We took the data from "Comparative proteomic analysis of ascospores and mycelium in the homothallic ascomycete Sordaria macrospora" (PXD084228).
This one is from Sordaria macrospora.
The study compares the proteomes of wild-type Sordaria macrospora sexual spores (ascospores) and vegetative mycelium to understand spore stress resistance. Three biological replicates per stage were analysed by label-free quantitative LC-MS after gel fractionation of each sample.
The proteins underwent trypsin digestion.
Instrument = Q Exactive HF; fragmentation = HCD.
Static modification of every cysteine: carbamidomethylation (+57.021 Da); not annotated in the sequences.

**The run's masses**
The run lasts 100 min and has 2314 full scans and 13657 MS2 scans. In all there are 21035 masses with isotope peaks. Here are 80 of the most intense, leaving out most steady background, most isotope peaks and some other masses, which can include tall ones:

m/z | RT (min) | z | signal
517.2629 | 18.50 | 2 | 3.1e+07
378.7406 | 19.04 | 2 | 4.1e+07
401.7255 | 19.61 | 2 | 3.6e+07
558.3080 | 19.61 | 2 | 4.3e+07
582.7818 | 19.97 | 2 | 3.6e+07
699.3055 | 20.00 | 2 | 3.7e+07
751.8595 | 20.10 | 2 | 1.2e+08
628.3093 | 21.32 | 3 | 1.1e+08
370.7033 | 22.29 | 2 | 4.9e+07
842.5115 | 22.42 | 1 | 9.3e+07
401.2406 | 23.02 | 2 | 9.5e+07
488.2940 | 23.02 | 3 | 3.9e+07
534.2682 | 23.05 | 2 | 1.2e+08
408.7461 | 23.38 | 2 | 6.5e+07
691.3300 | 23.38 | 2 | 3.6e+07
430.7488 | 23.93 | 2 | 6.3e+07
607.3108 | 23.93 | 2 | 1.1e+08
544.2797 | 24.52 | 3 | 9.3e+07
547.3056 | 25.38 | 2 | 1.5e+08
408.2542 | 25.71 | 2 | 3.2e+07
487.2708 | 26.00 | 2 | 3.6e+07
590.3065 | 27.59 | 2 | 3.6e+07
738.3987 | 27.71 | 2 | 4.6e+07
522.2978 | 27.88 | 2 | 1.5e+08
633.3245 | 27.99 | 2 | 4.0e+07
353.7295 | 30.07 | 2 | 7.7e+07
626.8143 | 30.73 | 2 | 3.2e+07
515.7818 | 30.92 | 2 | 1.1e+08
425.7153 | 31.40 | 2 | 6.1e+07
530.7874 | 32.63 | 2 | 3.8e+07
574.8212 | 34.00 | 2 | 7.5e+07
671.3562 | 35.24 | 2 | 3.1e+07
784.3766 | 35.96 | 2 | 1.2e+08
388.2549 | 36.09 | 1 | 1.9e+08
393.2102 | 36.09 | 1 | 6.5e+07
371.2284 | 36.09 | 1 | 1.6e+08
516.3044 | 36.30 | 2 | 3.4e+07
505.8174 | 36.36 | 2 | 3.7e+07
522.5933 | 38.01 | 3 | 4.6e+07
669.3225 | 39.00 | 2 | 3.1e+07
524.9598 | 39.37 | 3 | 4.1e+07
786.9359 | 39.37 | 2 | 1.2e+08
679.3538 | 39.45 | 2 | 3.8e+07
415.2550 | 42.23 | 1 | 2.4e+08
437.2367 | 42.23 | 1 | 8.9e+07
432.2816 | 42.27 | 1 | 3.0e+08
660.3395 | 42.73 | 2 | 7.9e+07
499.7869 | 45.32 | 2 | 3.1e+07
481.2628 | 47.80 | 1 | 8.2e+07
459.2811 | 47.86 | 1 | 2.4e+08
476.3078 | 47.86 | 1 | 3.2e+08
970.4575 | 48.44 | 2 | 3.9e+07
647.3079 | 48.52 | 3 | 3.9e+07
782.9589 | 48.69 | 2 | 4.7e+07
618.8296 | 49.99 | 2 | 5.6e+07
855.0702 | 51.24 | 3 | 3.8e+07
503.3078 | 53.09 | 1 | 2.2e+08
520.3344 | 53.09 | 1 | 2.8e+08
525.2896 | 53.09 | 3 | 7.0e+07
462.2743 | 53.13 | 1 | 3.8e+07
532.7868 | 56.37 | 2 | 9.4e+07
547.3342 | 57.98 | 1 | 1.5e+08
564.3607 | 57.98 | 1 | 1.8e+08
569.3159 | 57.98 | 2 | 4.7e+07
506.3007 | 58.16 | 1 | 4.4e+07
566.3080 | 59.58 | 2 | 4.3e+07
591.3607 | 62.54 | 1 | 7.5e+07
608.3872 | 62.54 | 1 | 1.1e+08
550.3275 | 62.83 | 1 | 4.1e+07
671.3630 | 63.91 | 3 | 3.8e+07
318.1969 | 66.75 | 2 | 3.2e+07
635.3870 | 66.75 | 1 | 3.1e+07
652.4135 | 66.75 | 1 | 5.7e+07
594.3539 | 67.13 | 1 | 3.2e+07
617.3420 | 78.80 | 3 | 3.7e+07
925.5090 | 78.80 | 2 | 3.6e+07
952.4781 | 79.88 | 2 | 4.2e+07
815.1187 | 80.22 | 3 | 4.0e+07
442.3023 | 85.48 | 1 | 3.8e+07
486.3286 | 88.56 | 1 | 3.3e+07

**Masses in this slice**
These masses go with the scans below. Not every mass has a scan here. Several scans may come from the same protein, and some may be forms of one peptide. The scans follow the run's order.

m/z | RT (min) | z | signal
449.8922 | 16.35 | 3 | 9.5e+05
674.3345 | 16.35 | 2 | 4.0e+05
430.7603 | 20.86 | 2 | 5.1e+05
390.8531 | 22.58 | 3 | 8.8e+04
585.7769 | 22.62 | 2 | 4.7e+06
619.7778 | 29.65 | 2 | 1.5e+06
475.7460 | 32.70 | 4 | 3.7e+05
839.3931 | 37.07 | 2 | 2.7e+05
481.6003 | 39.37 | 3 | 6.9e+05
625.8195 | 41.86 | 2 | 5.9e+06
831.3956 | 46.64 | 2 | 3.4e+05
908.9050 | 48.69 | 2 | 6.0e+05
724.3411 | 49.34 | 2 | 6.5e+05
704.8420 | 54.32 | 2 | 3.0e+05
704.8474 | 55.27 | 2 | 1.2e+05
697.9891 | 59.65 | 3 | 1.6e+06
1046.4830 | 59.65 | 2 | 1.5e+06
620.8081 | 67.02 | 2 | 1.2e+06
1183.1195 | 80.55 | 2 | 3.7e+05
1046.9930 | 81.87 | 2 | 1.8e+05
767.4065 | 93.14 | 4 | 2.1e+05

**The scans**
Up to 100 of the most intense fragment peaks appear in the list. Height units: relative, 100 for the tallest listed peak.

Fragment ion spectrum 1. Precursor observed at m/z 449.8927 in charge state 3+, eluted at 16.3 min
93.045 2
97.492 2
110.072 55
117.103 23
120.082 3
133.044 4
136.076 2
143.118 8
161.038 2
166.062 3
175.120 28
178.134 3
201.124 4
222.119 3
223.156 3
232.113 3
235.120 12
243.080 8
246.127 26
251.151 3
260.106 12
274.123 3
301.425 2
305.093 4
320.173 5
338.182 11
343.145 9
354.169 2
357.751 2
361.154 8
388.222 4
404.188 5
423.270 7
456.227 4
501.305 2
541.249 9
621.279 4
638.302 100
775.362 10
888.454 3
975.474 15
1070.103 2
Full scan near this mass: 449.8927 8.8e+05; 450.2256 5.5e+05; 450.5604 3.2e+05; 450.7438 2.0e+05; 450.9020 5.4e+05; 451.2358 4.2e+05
Matched peaks: 175.120 y1 +R, 404.188 y3 +ND, 541.249 y4 +H, 638.302 y5 +P, 775.362 y6 +H, 888.454 y7 +L, 975.474 y8 +S, 260.106 b2 +VC, 621.279 y5-NH3, 232.113 a2, 201.124 int(IS), 223.156 int(LH-CO), 235.120 int(HP), 246.127 int(CI-CO), 251.151 int(LH), 274.123 int(CI), 320.173 int(SLH-H2O), 338.182 int(SLH), 343.145 int(CIS-H2O), 361.154 int(CIS), 110.072 immonium H, 133.044 immonium C(cam)
Match: VCISLHPHNDR 0.99
From: 2-isopropylmalate synthase (SMACR_05453, A0A8S8ZLV2)

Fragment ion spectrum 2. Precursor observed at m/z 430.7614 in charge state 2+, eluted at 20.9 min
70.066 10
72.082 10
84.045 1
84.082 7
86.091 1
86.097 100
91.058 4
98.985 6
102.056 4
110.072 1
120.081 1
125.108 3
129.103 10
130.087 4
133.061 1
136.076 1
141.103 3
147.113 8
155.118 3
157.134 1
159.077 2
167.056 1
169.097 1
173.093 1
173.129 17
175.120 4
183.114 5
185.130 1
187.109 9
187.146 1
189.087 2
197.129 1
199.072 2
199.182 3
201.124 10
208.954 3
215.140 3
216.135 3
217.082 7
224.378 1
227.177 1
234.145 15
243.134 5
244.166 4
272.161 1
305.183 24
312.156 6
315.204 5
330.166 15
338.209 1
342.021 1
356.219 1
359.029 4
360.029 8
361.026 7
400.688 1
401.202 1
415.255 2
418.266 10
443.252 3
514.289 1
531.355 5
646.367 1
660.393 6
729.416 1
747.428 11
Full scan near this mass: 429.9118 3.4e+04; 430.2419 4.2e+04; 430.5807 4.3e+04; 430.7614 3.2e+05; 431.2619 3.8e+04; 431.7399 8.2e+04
Matched peaks: 147.113 y1 +K, 234.145 y2 +S, 305.183 y3 +A, 418.266 y4 +I, 531.355 y5 +L, 660.393 y6 +E, 747.428 y7 +S, 201.124 b2 +LS, 330.166 b3 +E, 443.252 b4 +L, 129.103 y1-H2O, 130.087 y1-NH3, 216.135 y2-H2O, 729.416 y7-H2O, 183.114 b2-H2O, 312.156 b3-H2O, 173.129 a2, 415.255 a4, 157.134 int(IA-CO), 159.077 int(AS), 185.130 int(IA), 189.087 int(SE-CO), 199.072 int(SE-H2O), 199.182 int(LI-CO), 215.140 int(EL-CO), 217.082 int(SE), 227.177 int(LI), 243.134 int(EL), 272.161 int(IAS), 338.209 int(ELI-H2O), 356.219 int(ELI), 84.045 immonium E-H2O, 84.082 immonium K-NH3, 86.097 immonium L/I, 102.056 immonium E
Match: LSELIASK 0.99
From: Alpha-1,4 glucan phosphorylase (SMACR_09126, A0A8S8ZGG3)

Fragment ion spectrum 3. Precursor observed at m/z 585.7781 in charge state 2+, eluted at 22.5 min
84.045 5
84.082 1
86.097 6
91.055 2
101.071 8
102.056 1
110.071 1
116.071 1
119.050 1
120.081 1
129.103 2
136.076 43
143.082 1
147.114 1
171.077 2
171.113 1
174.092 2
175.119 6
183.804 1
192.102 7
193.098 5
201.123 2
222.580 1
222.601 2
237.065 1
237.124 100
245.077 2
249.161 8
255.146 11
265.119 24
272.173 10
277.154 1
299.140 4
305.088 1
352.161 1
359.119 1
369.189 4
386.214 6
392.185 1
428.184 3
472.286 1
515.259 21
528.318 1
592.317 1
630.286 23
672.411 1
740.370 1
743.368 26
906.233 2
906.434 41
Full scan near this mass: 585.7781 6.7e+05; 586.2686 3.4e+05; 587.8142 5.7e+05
Matched peaks: 175.119 y1 +R, 272.173 y2 +P, 386.214 y3 +N, 515.259 y4 +E, 630.286 y5 +D, 743.368 y6 +L, 906.434 y7 +Y, 265.119 b2 +TY, 428.184 b3 +Y, 255.146 y2-NH3, 369.189 y3-NH3, 237.124 a2, 245.077 int(DE), 249.161 int(YL-CO), 277.154 int(YL), 359.119 int(DEN), 392.185 int(YLD), 84.045 immonium E-H2O, 86.097 immonium L/I, 102.056 immonium E, 136.076 immonium Y
Match: TYYLDENPR 0.99
From: 2-isopropylmalate synthase (SMACR_05453, A0A8S8ZLV2)

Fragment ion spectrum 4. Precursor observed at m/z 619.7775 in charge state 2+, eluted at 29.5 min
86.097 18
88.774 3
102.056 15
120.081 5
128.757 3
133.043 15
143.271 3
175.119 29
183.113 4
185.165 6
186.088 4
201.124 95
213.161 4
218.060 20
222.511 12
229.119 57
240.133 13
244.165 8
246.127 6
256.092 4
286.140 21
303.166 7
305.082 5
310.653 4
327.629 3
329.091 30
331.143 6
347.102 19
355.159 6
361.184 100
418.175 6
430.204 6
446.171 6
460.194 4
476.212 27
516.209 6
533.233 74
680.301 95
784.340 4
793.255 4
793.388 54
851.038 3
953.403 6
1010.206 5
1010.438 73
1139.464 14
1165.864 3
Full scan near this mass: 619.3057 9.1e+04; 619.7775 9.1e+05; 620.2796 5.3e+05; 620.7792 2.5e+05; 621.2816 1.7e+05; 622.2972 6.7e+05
Matched peaks: 175.119 y1 +R, 361.184 y3 +GE, 476.212 y4 +N[Deamidated], 533.233 y5 +G, 680.301 y6 +F, 793.388 y7 +L, 1010.438 y9 +GC, 229.119 b2 +VE, 286.140 b3 +G, 446.171 b4 +C, 516.209 y5-NH3, 201.124 a2, 418.175 a4, 218.060 int(GC), 329.091 int(EGC-H2O), 331.143 int(GCL), 347.102 int(EGC), 86.097 immonium L/I, 102.056 immonium E, 120.081 immonium F, 133.043 immonium C(cam)
Match: VEGCLFGN[Deamidated]GER 0.99
From: 2-isopropylmalate synthase (SMACR_05453, A0A8S8ZLV2)

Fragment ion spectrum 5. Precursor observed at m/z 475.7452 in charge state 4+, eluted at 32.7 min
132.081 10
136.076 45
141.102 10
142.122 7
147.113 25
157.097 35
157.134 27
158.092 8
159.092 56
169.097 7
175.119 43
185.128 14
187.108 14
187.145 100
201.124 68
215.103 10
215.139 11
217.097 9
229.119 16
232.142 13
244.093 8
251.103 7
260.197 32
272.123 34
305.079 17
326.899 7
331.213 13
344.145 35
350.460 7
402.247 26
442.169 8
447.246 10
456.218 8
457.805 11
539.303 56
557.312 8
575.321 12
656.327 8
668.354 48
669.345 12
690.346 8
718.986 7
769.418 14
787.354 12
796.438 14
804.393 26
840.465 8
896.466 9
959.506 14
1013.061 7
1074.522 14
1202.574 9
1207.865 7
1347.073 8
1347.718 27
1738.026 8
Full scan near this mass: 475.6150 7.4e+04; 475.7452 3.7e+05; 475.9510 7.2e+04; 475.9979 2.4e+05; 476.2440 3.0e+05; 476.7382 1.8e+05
Matched peaks: 175.119 y1 +R, 232.142 y2 +G, 331.213 y3 +V, 402.247 y4 +A, 539.303 y5 +H, 668.354 y6 +E, 796.438 y7 +K, 959.506 y8 +Y, 1074.522 y9 +D, 1202.574 y10 +Q, 157.097 b2 +VG, 158.092 y1-NH3, 272.123 int(GVD), 344.145 int(DLD), 136.076 immonium Y
Match: VGVDLDVQDYKEHAVGR 0.99
From: 2-isopropylmalate synthase (SMACR_05453, A0A8S8ZLV2)

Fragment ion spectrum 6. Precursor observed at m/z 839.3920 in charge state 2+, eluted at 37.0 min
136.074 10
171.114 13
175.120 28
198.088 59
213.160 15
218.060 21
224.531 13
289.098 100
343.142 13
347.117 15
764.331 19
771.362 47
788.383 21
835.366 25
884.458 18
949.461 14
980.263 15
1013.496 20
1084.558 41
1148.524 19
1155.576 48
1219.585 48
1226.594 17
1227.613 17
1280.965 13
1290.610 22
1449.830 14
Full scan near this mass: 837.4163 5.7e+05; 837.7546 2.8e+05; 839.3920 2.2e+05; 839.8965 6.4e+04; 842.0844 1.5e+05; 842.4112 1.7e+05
Matched peaks: 175.120 y1 +R, 764.331 y7, 835.366 y8 +A, 1148.524 y11 +AEL, 1219.585 y12 +A, 1290.610 y13 +A, 218.060 b2 +GC, 289.098 b3 +A, 884.458 y9-CH4SO, 1013.496 y10-CH4SO, 1155.576 y12-CH4SO
Match: GCAVAAAELAQM[Oxidation]AGADR 0.99
From: 2-isopropylmalate synthase (SMACR_05453, A0A8S8ZLV2)

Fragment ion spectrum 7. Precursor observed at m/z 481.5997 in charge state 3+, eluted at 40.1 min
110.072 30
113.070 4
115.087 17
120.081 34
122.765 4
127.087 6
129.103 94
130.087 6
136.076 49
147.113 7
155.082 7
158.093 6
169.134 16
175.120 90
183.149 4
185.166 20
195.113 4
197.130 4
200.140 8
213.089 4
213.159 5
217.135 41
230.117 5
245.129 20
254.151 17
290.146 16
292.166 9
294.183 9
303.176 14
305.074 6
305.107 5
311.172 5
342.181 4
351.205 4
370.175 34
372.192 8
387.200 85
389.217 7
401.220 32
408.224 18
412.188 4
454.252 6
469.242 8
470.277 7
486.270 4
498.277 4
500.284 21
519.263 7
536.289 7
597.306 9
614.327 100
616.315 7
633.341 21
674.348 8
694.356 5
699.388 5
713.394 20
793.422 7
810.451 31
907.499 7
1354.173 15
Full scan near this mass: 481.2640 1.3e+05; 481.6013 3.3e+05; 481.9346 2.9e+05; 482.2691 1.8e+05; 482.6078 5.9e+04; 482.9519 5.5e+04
Matched peaks: 175.120 y1 +R, 290.146 y2 +D, 387.200 y3 +P, 500.284 y4 +L, 614.327 y5 +N, 713.394 y6 +V, 810.451 y7 +P, 907.499 y8 +P, 454.252 y8^2, 292.166 b2 +YK, 389.217 b3 +P, 195.113 b3^2, 536.289 b4 +F, 633.341 b5 +P, 158.093 y1-NH3, 370.175 y3-NH3, 597.306 y5-NH3, 793.422 y7-NH3, 372.192 b3-NH3, 519.263 b4-NH3, 616.315 b5-NH3, 169.134 int(PV-CO), 197.130 int(PV), 213.089 int(PD), 217.135 int(PF-CO), 245.129 int(PF), 294.183 int(PPV), 311.172 int(PVN), 342.181 int(PFP), 408.224 int(PPVN), 470.277 int(KPFP), 120.081 immonium F, 136.076 immonium Y
Match: YKPFPPVNLPDR 0.90; or KYPFPPVNLPDR 0.05
The order of two neighbouring residues is in doubt.
From: 2-isopropylmalate synthase (SMACR_05453, A0A8S8ZLV2)

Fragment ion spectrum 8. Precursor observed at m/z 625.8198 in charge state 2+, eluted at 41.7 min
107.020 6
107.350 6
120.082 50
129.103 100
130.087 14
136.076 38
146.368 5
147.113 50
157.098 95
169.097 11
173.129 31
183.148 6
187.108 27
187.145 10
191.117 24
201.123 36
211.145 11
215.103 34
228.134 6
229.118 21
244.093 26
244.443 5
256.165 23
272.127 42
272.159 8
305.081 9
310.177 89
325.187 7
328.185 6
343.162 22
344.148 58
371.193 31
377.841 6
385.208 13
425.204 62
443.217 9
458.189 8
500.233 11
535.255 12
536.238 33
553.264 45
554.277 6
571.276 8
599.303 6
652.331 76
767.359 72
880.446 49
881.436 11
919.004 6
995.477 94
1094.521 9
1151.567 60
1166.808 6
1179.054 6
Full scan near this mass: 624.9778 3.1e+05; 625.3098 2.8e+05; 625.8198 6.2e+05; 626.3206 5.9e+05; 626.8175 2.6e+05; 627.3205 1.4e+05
Relative to scan 5, this peptide measures about 649.33 Da lighter. The peaks in common include that scan's b2. Moved by the same mass: that scan's y7 to 147.113 (y1 here), y8 to 310.177 (y2 here), y9 to 425.204 (y3 here).
Matched peaks: 147.113 y1 +K, 310.177 y2 +Y, 425.204 y3 +D, 553.264 y4 +Q, 652.331 y5 +V, 767.359 y6 +D, 880.446 y7 +L, 995.477 y8 +D, 1151.567 y10 +GV, 157.098 b2 +VG, 256.165 b3 +V, 371.193 b4 +D, 599.303 b6 +LD, 130.087 y1-NH3, 535.255 y4-H2O, 536.238 y4-NH3, 129.103 a2, 187.108 int(VD-CO), 201.123 int(DL-CO), 215.103 int(VD), 228.134 int(VQ), 229.118 int(DL), 244.093 int(QD), 272.127 int(GVD), 328.185 int(VDL), 343.162 int(DVQ), 344.148 int(DLD), 385.208 int(GVDL), 443.217 int(VDLD), 458.189 int(DVQD), 136.076 immonium Y
Match: VGVDLDVQDYK 0.99
From: 2-isopropylmalate synthase (SMACR_05453, A0A8S8ZLV2)

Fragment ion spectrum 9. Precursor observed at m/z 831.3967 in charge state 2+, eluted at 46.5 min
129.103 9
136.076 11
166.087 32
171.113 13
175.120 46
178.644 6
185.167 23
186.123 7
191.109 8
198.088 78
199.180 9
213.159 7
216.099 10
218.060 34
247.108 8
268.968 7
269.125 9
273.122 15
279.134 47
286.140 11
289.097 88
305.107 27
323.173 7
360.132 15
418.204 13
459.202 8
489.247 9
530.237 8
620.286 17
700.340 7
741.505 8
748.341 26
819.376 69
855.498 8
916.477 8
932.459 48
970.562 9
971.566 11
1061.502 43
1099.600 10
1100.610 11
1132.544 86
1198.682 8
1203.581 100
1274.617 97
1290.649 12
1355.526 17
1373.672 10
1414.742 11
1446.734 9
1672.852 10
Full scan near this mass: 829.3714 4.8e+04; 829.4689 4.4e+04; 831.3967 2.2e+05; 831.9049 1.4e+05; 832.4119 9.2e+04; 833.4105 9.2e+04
Against scan 6, this peptide measures about 15.99 Da lighter. Recurring here: scan 6's b2, b3 and y1. Moved by the same mass: that scan's y7 to 748.341, y8 to 819.376, y11 to 1132.544, y12 to 1203.581, y13 to 1274.617.
Matched peaks: 175.120 y1 +R, 418.204 y4 +GAD, 489.247 y5 +A, 620.286 y6 +M, 748.341 y7 +Q, 819.376 y8 +A, 932.459 y9 +L, 1061.502 y10 +E, 1132.544 y11 +A, 1203.581 y12 +A, 1274.617 y13 +A, 1373.672 y14 +V, 218.060 b2 +GC, 289.097 b3 +A, 459.202 b5 +VA, 530.237 b6 +A, 273.122 y2-NH3, 171.113 int(AV)
Match: GCAVAAAELAQMAGADR 0.99
From: 2-isopropylmalate synthase (SMACR_05453, A0A8S8ZLV2)

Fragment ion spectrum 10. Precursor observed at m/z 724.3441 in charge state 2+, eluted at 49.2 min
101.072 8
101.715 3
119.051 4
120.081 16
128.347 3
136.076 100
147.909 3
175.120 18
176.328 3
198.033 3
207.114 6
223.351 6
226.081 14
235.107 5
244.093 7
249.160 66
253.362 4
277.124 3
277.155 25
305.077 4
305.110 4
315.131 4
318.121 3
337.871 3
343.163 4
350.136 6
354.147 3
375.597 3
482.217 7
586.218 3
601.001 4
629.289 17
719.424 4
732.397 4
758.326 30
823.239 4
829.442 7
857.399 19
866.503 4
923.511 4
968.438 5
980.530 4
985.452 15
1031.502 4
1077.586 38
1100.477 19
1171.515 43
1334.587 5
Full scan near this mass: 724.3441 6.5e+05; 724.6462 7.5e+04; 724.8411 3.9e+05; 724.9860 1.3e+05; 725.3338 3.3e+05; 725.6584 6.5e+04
Matched peaks: 175.120 y1 +R, 482.217 y3 +FC, 629.289 y4 +F, 758.326 y5 +E, 857.399 y6 +V, 985.452 y7 +Q, 1100.477 y8 +D, 1171.515 y9 +A, 1334.587 y10 +Y, 277.155 b2 +IY, 318.121 y2-NH3, 968.438 y7-NH3, 249.160 a2, 207.114 int(YA-CO), 235.107 int(YA), 244.093 int(DQ), 315.131 int(ADQ), 343.163 int(DQV), 350.136 int(YAD), 101.072 immonium Q, 120.081 immonium F, 136.076 immonium Y
Match: IYADQVEFFCR 0.99
From: 2-isopropylmalate synthase (SMACR_05453, A0A8S8ZLV2)

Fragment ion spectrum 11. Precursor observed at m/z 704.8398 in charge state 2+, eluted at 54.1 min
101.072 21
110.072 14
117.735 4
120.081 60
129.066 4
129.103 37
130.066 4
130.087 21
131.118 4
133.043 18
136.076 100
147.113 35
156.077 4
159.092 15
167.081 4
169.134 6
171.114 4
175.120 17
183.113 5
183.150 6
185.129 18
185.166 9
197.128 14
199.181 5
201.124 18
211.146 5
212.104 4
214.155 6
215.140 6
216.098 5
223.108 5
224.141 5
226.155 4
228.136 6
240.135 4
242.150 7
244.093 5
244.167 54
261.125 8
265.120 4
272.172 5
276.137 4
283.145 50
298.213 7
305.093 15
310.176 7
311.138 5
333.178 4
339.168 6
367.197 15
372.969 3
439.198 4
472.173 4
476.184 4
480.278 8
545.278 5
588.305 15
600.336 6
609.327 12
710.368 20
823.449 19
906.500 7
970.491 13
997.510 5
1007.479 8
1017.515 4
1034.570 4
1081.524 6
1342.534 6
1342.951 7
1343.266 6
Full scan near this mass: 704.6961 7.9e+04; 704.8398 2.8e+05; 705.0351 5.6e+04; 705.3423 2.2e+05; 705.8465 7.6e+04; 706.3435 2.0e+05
Matched peaks: 147.113 y1 +K, 310.176 y2 +Y, 367.197 y3 +G, 480.278 y4 +L, 609.327 y5 +E, 710.368 y6 +T, 823.449 y7 +L, 970.491 y8 +M[Oxidation], 311.138 b2 +YF, 439.198 b3 +Q, 129.103 y1-H2O, 130.087 y1-NH3, 1081.524 y9-NH3, 283.145 a2, 171.114 int(LG), 197.128 int(LT-H2O), 215.140 int(LT), 261.125 int(M[Oxidation]L), 101.072 immonium Q, 120.081 immonium F, 136.076 immonium Y
Match: YFQM[Oxidation]LTELGYK 0.90
From: 2-isopropylmalate synthase (SMACR_05453, A0A8S8ZLV2)

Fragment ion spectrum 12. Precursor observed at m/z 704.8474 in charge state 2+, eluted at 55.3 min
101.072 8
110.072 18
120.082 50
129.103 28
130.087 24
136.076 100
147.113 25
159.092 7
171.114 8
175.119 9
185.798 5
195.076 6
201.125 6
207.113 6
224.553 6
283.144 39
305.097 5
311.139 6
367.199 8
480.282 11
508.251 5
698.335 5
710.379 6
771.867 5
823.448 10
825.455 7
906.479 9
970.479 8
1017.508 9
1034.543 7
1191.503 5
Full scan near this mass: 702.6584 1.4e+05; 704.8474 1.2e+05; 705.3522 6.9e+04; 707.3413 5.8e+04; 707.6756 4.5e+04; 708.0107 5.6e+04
Same precursor as scan 11. Recurring here: that scan's b2, y1, y3, y4, y6, y7 and y8.
Matched peaks: 147.113 y1 +K, 367.199 y3 +GY, 480.282 y4 +L, 710.379 y6 +TE, 823.448 y7 +L, 970.479 y8 +M[Oxidation], 311.139 b2 +YF, 129.103 y1-H2O, 130.087 y1-NH3, 283.144 a2, 171.114 int(LG), 101.072 immonium Q, 120.082 immonium F, 136.076 immonium Y
Match: YFQM[Oxidation]LTELGYK 0.99
From: 2-isopropylmalate synthase (SMACR_05453, A0A8S8ZLV2)

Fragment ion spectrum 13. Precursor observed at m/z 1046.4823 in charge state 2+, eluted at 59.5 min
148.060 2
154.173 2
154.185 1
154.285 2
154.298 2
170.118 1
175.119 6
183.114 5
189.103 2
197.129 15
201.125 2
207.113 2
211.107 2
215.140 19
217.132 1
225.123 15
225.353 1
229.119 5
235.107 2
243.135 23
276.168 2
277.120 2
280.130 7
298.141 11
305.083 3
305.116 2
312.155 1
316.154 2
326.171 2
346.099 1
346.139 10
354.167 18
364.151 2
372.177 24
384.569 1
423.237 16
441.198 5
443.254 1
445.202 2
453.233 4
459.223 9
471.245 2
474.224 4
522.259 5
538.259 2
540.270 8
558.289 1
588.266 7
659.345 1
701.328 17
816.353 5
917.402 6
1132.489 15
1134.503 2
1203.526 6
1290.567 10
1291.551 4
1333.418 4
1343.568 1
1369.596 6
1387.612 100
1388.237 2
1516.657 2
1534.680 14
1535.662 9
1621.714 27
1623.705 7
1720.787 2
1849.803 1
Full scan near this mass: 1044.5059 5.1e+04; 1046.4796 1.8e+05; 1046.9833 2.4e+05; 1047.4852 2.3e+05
Matched peaks: 175.119 y1 +R, 276.168 y2 +T, 423.237 y3 +F, 538.259 y4 +D, 701.328 y5 +Y, 816.353 y6 +D, 917.402 y7 +T, 1132.489 y9 +SQ, 1203.526 y10 +A, 1290.567 y11 +S, 1387.612 y12 +P, 1534.680 y13 +F, 1621.714 y14 +S, 1720.787 y15 +V, 243.135 b2 +EI, 372.177 b3 +E, 471.245 b4 +V, 1369.596 y12-H2O, 1516.657 y13-H2O, 225.123 b2-H2O, 354.167 b3-H2O, 453.233 b4-H2O, 540.270 b5-H2O, 215.140 a2, 443.254 a4, 201.125 int(EV-CO), 207.113 int(SF-CO), 211.107 int(EV-H2O), 229.119 int(EV), 235.107 int(SF), 298.141 int(EVS-H2O), 316.154 int(EVS), 346.139 int(DFT-H2O), 364.151 int(DFT)
Match: EIEVSFPSASQTDYDFTR 0.99
From: 2-isopropylmalate synthase (SMACR_05453, A0A8S8ZLV2)

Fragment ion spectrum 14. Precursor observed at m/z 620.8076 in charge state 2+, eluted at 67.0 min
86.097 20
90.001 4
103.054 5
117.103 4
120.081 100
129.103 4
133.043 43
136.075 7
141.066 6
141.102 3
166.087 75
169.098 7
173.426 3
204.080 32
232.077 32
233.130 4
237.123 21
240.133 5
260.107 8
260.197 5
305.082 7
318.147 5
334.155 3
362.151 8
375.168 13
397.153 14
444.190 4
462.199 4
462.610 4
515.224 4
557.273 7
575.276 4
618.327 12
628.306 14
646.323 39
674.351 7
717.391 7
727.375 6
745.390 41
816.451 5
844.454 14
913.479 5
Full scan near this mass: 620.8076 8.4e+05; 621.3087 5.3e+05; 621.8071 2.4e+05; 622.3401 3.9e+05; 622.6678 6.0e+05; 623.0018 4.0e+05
Matched peaks: 166.087 y1 +F, 237.123 y2 +A, 397.153 y3 +C, 169.098 b2 +AP, 646.323 b7, 745.390 b8 +V, 844.454 b9 +V, 515.224 b6-H2O, 628.306 b7-H2O, 727.375 b8-H2O, 141.102 a2, 618.327 a7, 717.391 a8, 204.080 int(CA-CO), 232.077 int(CA), 260.107 int(VC), 318.147 int(PYG), 375.168 int(PYGG), 462.199 int(PYGGS), 86.097 immonium L/I, 120.081 immonium F, 133.043 immonium C(cam), 136.075 immonium Y
Match: APYGGSLVVCAF 0.99
From: 2-isopropylmalate synthase (SMACR_05453, A0A8S8ZLV2)

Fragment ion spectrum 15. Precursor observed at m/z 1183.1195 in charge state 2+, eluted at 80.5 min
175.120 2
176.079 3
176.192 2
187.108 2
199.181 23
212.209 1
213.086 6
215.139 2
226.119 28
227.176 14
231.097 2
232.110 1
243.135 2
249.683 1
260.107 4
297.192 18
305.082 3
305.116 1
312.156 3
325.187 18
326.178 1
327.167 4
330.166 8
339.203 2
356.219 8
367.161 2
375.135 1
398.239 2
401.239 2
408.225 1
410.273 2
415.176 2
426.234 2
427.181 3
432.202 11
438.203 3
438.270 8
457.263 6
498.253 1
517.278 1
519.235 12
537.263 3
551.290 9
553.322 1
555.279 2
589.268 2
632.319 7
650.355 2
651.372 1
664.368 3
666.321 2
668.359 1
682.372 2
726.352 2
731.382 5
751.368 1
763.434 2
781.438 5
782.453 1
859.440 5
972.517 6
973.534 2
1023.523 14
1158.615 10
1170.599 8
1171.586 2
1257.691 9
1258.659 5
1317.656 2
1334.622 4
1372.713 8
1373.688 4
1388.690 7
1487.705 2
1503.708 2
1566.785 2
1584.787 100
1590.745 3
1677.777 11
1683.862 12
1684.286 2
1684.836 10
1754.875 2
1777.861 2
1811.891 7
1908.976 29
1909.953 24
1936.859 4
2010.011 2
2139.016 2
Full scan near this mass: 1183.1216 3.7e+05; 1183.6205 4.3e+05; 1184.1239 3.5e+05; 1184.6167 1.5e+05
Matched peaks: 175.120 y1 +R, 432.202 y3 +PC, 519.235 y4 +S, 632.319 y5 +L, 731.382 y6 +V, 859.440 y7 +Q, 972.517 y8 +L, 1158.615 y9 +W, 1257.691 y10 +V, 1372.713 y11 +D, 1487.705 y12 +D, 1584.787 y13 +P, 1683.862 y14 +V, 1754.875 y15 +A, 1811.891 y16 +G, 1908.976 y17 +P, 2010.011 y18 +T, 2139.016 y19 +E, 227.176 b2 +LI, 356.219 b3 +E, 457.263 b4 +T, 682.372 b7 +PGA, 781.438 b8 +V, 415.176 y3-NH3, 1566.785 y13-H2O, 664.368 b7-H2O, 763.434 b8-H2O, 199.181 a2, 213.086 int(PD), 215.139 int(IE-CO), 226.119 int(PGA), 231.097 int(ET), 243.135 int(IE), 312.156 int(VPD), 325.187 int(PGAV), 327.167 int(TPGA), 427.181 int(VPDD), 537.263 int(PGAVPD)
Match: LIETPGAVPDDVWLQVLSPCR 0.99
From: 2-isopropylmalate synthase (SMACR_05453, A0A8S8ZLV2)

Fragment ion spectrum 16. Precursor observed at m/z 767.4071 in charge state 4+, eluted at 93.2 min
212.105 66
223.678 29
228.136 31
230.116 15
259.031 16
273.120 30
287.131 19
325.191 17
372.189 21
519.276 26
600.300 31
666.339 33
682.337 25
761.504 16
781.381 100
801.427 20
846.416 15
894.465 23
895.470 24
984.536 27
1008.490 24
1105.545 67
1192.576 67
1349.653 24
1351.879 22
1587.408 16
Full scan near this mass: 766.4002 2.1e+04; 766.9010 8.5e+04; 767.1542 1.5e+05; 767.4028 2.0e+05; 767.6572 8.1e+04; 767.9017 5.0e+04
Matched peaks: 519.276 y5, 666.339 y6 +F, 781.381 y7 +D, 894.465 y8 +I, 1008.490 y9 +N, 1105.545 y10 +P, 1192.576 y11 +S, 273.120 b3 +TGN, 372.189 b4 +V, 600.300 b6 +DL, 984.536 b10, 682.337 b7-NH3, 212.105 int(PN), 228.136 int(LN), 230.116 int(TQ), 895.470 y8+i
Match: TGNVDLVTLALNLYTQGVSPNIDFSDLGK via the M+2 peak 0.85
From: 2-isopropylmalate synthase (SMACR_05453, A0A8S8ZLV2)

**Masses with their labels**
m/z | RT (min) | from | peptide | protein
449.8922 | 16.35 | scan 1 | VCISLHPHNDR | 2-isopropylmalate synthase (A0A8S8ZLV2)
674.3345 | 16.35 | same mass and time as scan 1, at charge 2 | VCISLHPHNDR | 2-isopropylmalate synthase (A0A8S8ZLV2)
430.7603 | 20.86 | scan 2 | LSELIASK | Alpha-1,4 glucan phosphorylase (A0A8S8ZGG3)
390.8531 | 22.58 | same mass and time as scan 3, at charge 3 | TYYLDENPR | 2-isopropylmalate synthase (A0A8S8ZLV2)
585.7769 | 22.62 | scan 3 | TYYLDENPR | 2-isopropylmalate synthase (A0A8S8ZLV2)
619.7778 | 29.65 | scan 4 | VEGCLFGN[Deamidated]GER | 2-isopropylmalate synthase (A0A8S8ZLV2)
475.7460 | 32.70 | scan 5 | VGVDLDVQDYKEHAVGR | 2-isopropylmalate synthase (A0A8S8ZLV2)
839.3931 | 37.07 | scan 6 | GCAVAAAELAQM[Oxidation]AGADR | 2-isopropylmalate synthase (A0A8S8ZLV2)
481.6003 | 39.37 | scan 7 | YKPFPPVNLPDR | 2-isopropylmalate synthase (A0A8S8ZLV2)
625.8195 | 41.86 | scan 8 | VGVDLDVQDYK | 2-isopropylmalate synthase (A0A8S8ZLV2)
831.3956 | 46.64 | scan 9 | GCAVAAAELAQMAGADR | 2-isopropylmalate synthase (A0A8S8ZLV2)
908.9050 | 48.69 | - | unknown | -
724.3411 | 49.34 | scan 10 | IYADQVEFFCR | 2-isopropylmalate synthase (A0A8S8ZLV2)
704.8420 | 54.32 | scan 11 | YFQM[Oxidation]LTELGYK | 2-isopropylmalate synthase (A0A8S8ZLV2)
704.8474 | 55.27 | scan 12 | YFQM[Oxidation]LTELGYK | 2-isopropylmalate synthase (A0A8S8ZLV2)
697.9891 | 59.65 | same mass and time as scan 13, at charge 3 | EIEVSFPSASQTDYDFTR | 2-isopropylmalate synthase (A0A8S8ZLV2)
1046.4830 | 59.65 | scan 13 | EIEVSFPSASQTDYDFTR | 2-isopropylmalate synthase (A0A8S8ZLV2)
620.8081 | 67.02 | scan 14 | APYGGSLVVCAF | 2-isopropylmalate synthase (A0A8S8ZLV2)
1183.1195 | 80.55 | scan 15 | LIETPGAVPDDVWLQVLSPCR | 2-isopropylmalate synthase (A0A8S8ZLV2)
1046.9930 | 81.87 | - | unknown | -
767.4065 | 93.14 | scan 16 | TGNVDLVTLALNLYTQGVSPNIDFSDLGK via the M+2 peak | 2-isopropylmalate synthase (A0A8S8ZLV2)

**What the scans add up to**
- Scans 1, 3, 4, 5, 6, 7, 8, 9, 10, 11, 12, 13, 14, 15 and 16: 13 peptides of 2-isopropylmalate synthase (SMACR_05453, A0A8S8ZLV2). These scans cover residues 11-22, 59-87, 89-109, 227-237, 245-312, 329-340, 444-452 and 517-533 of its 621 residues.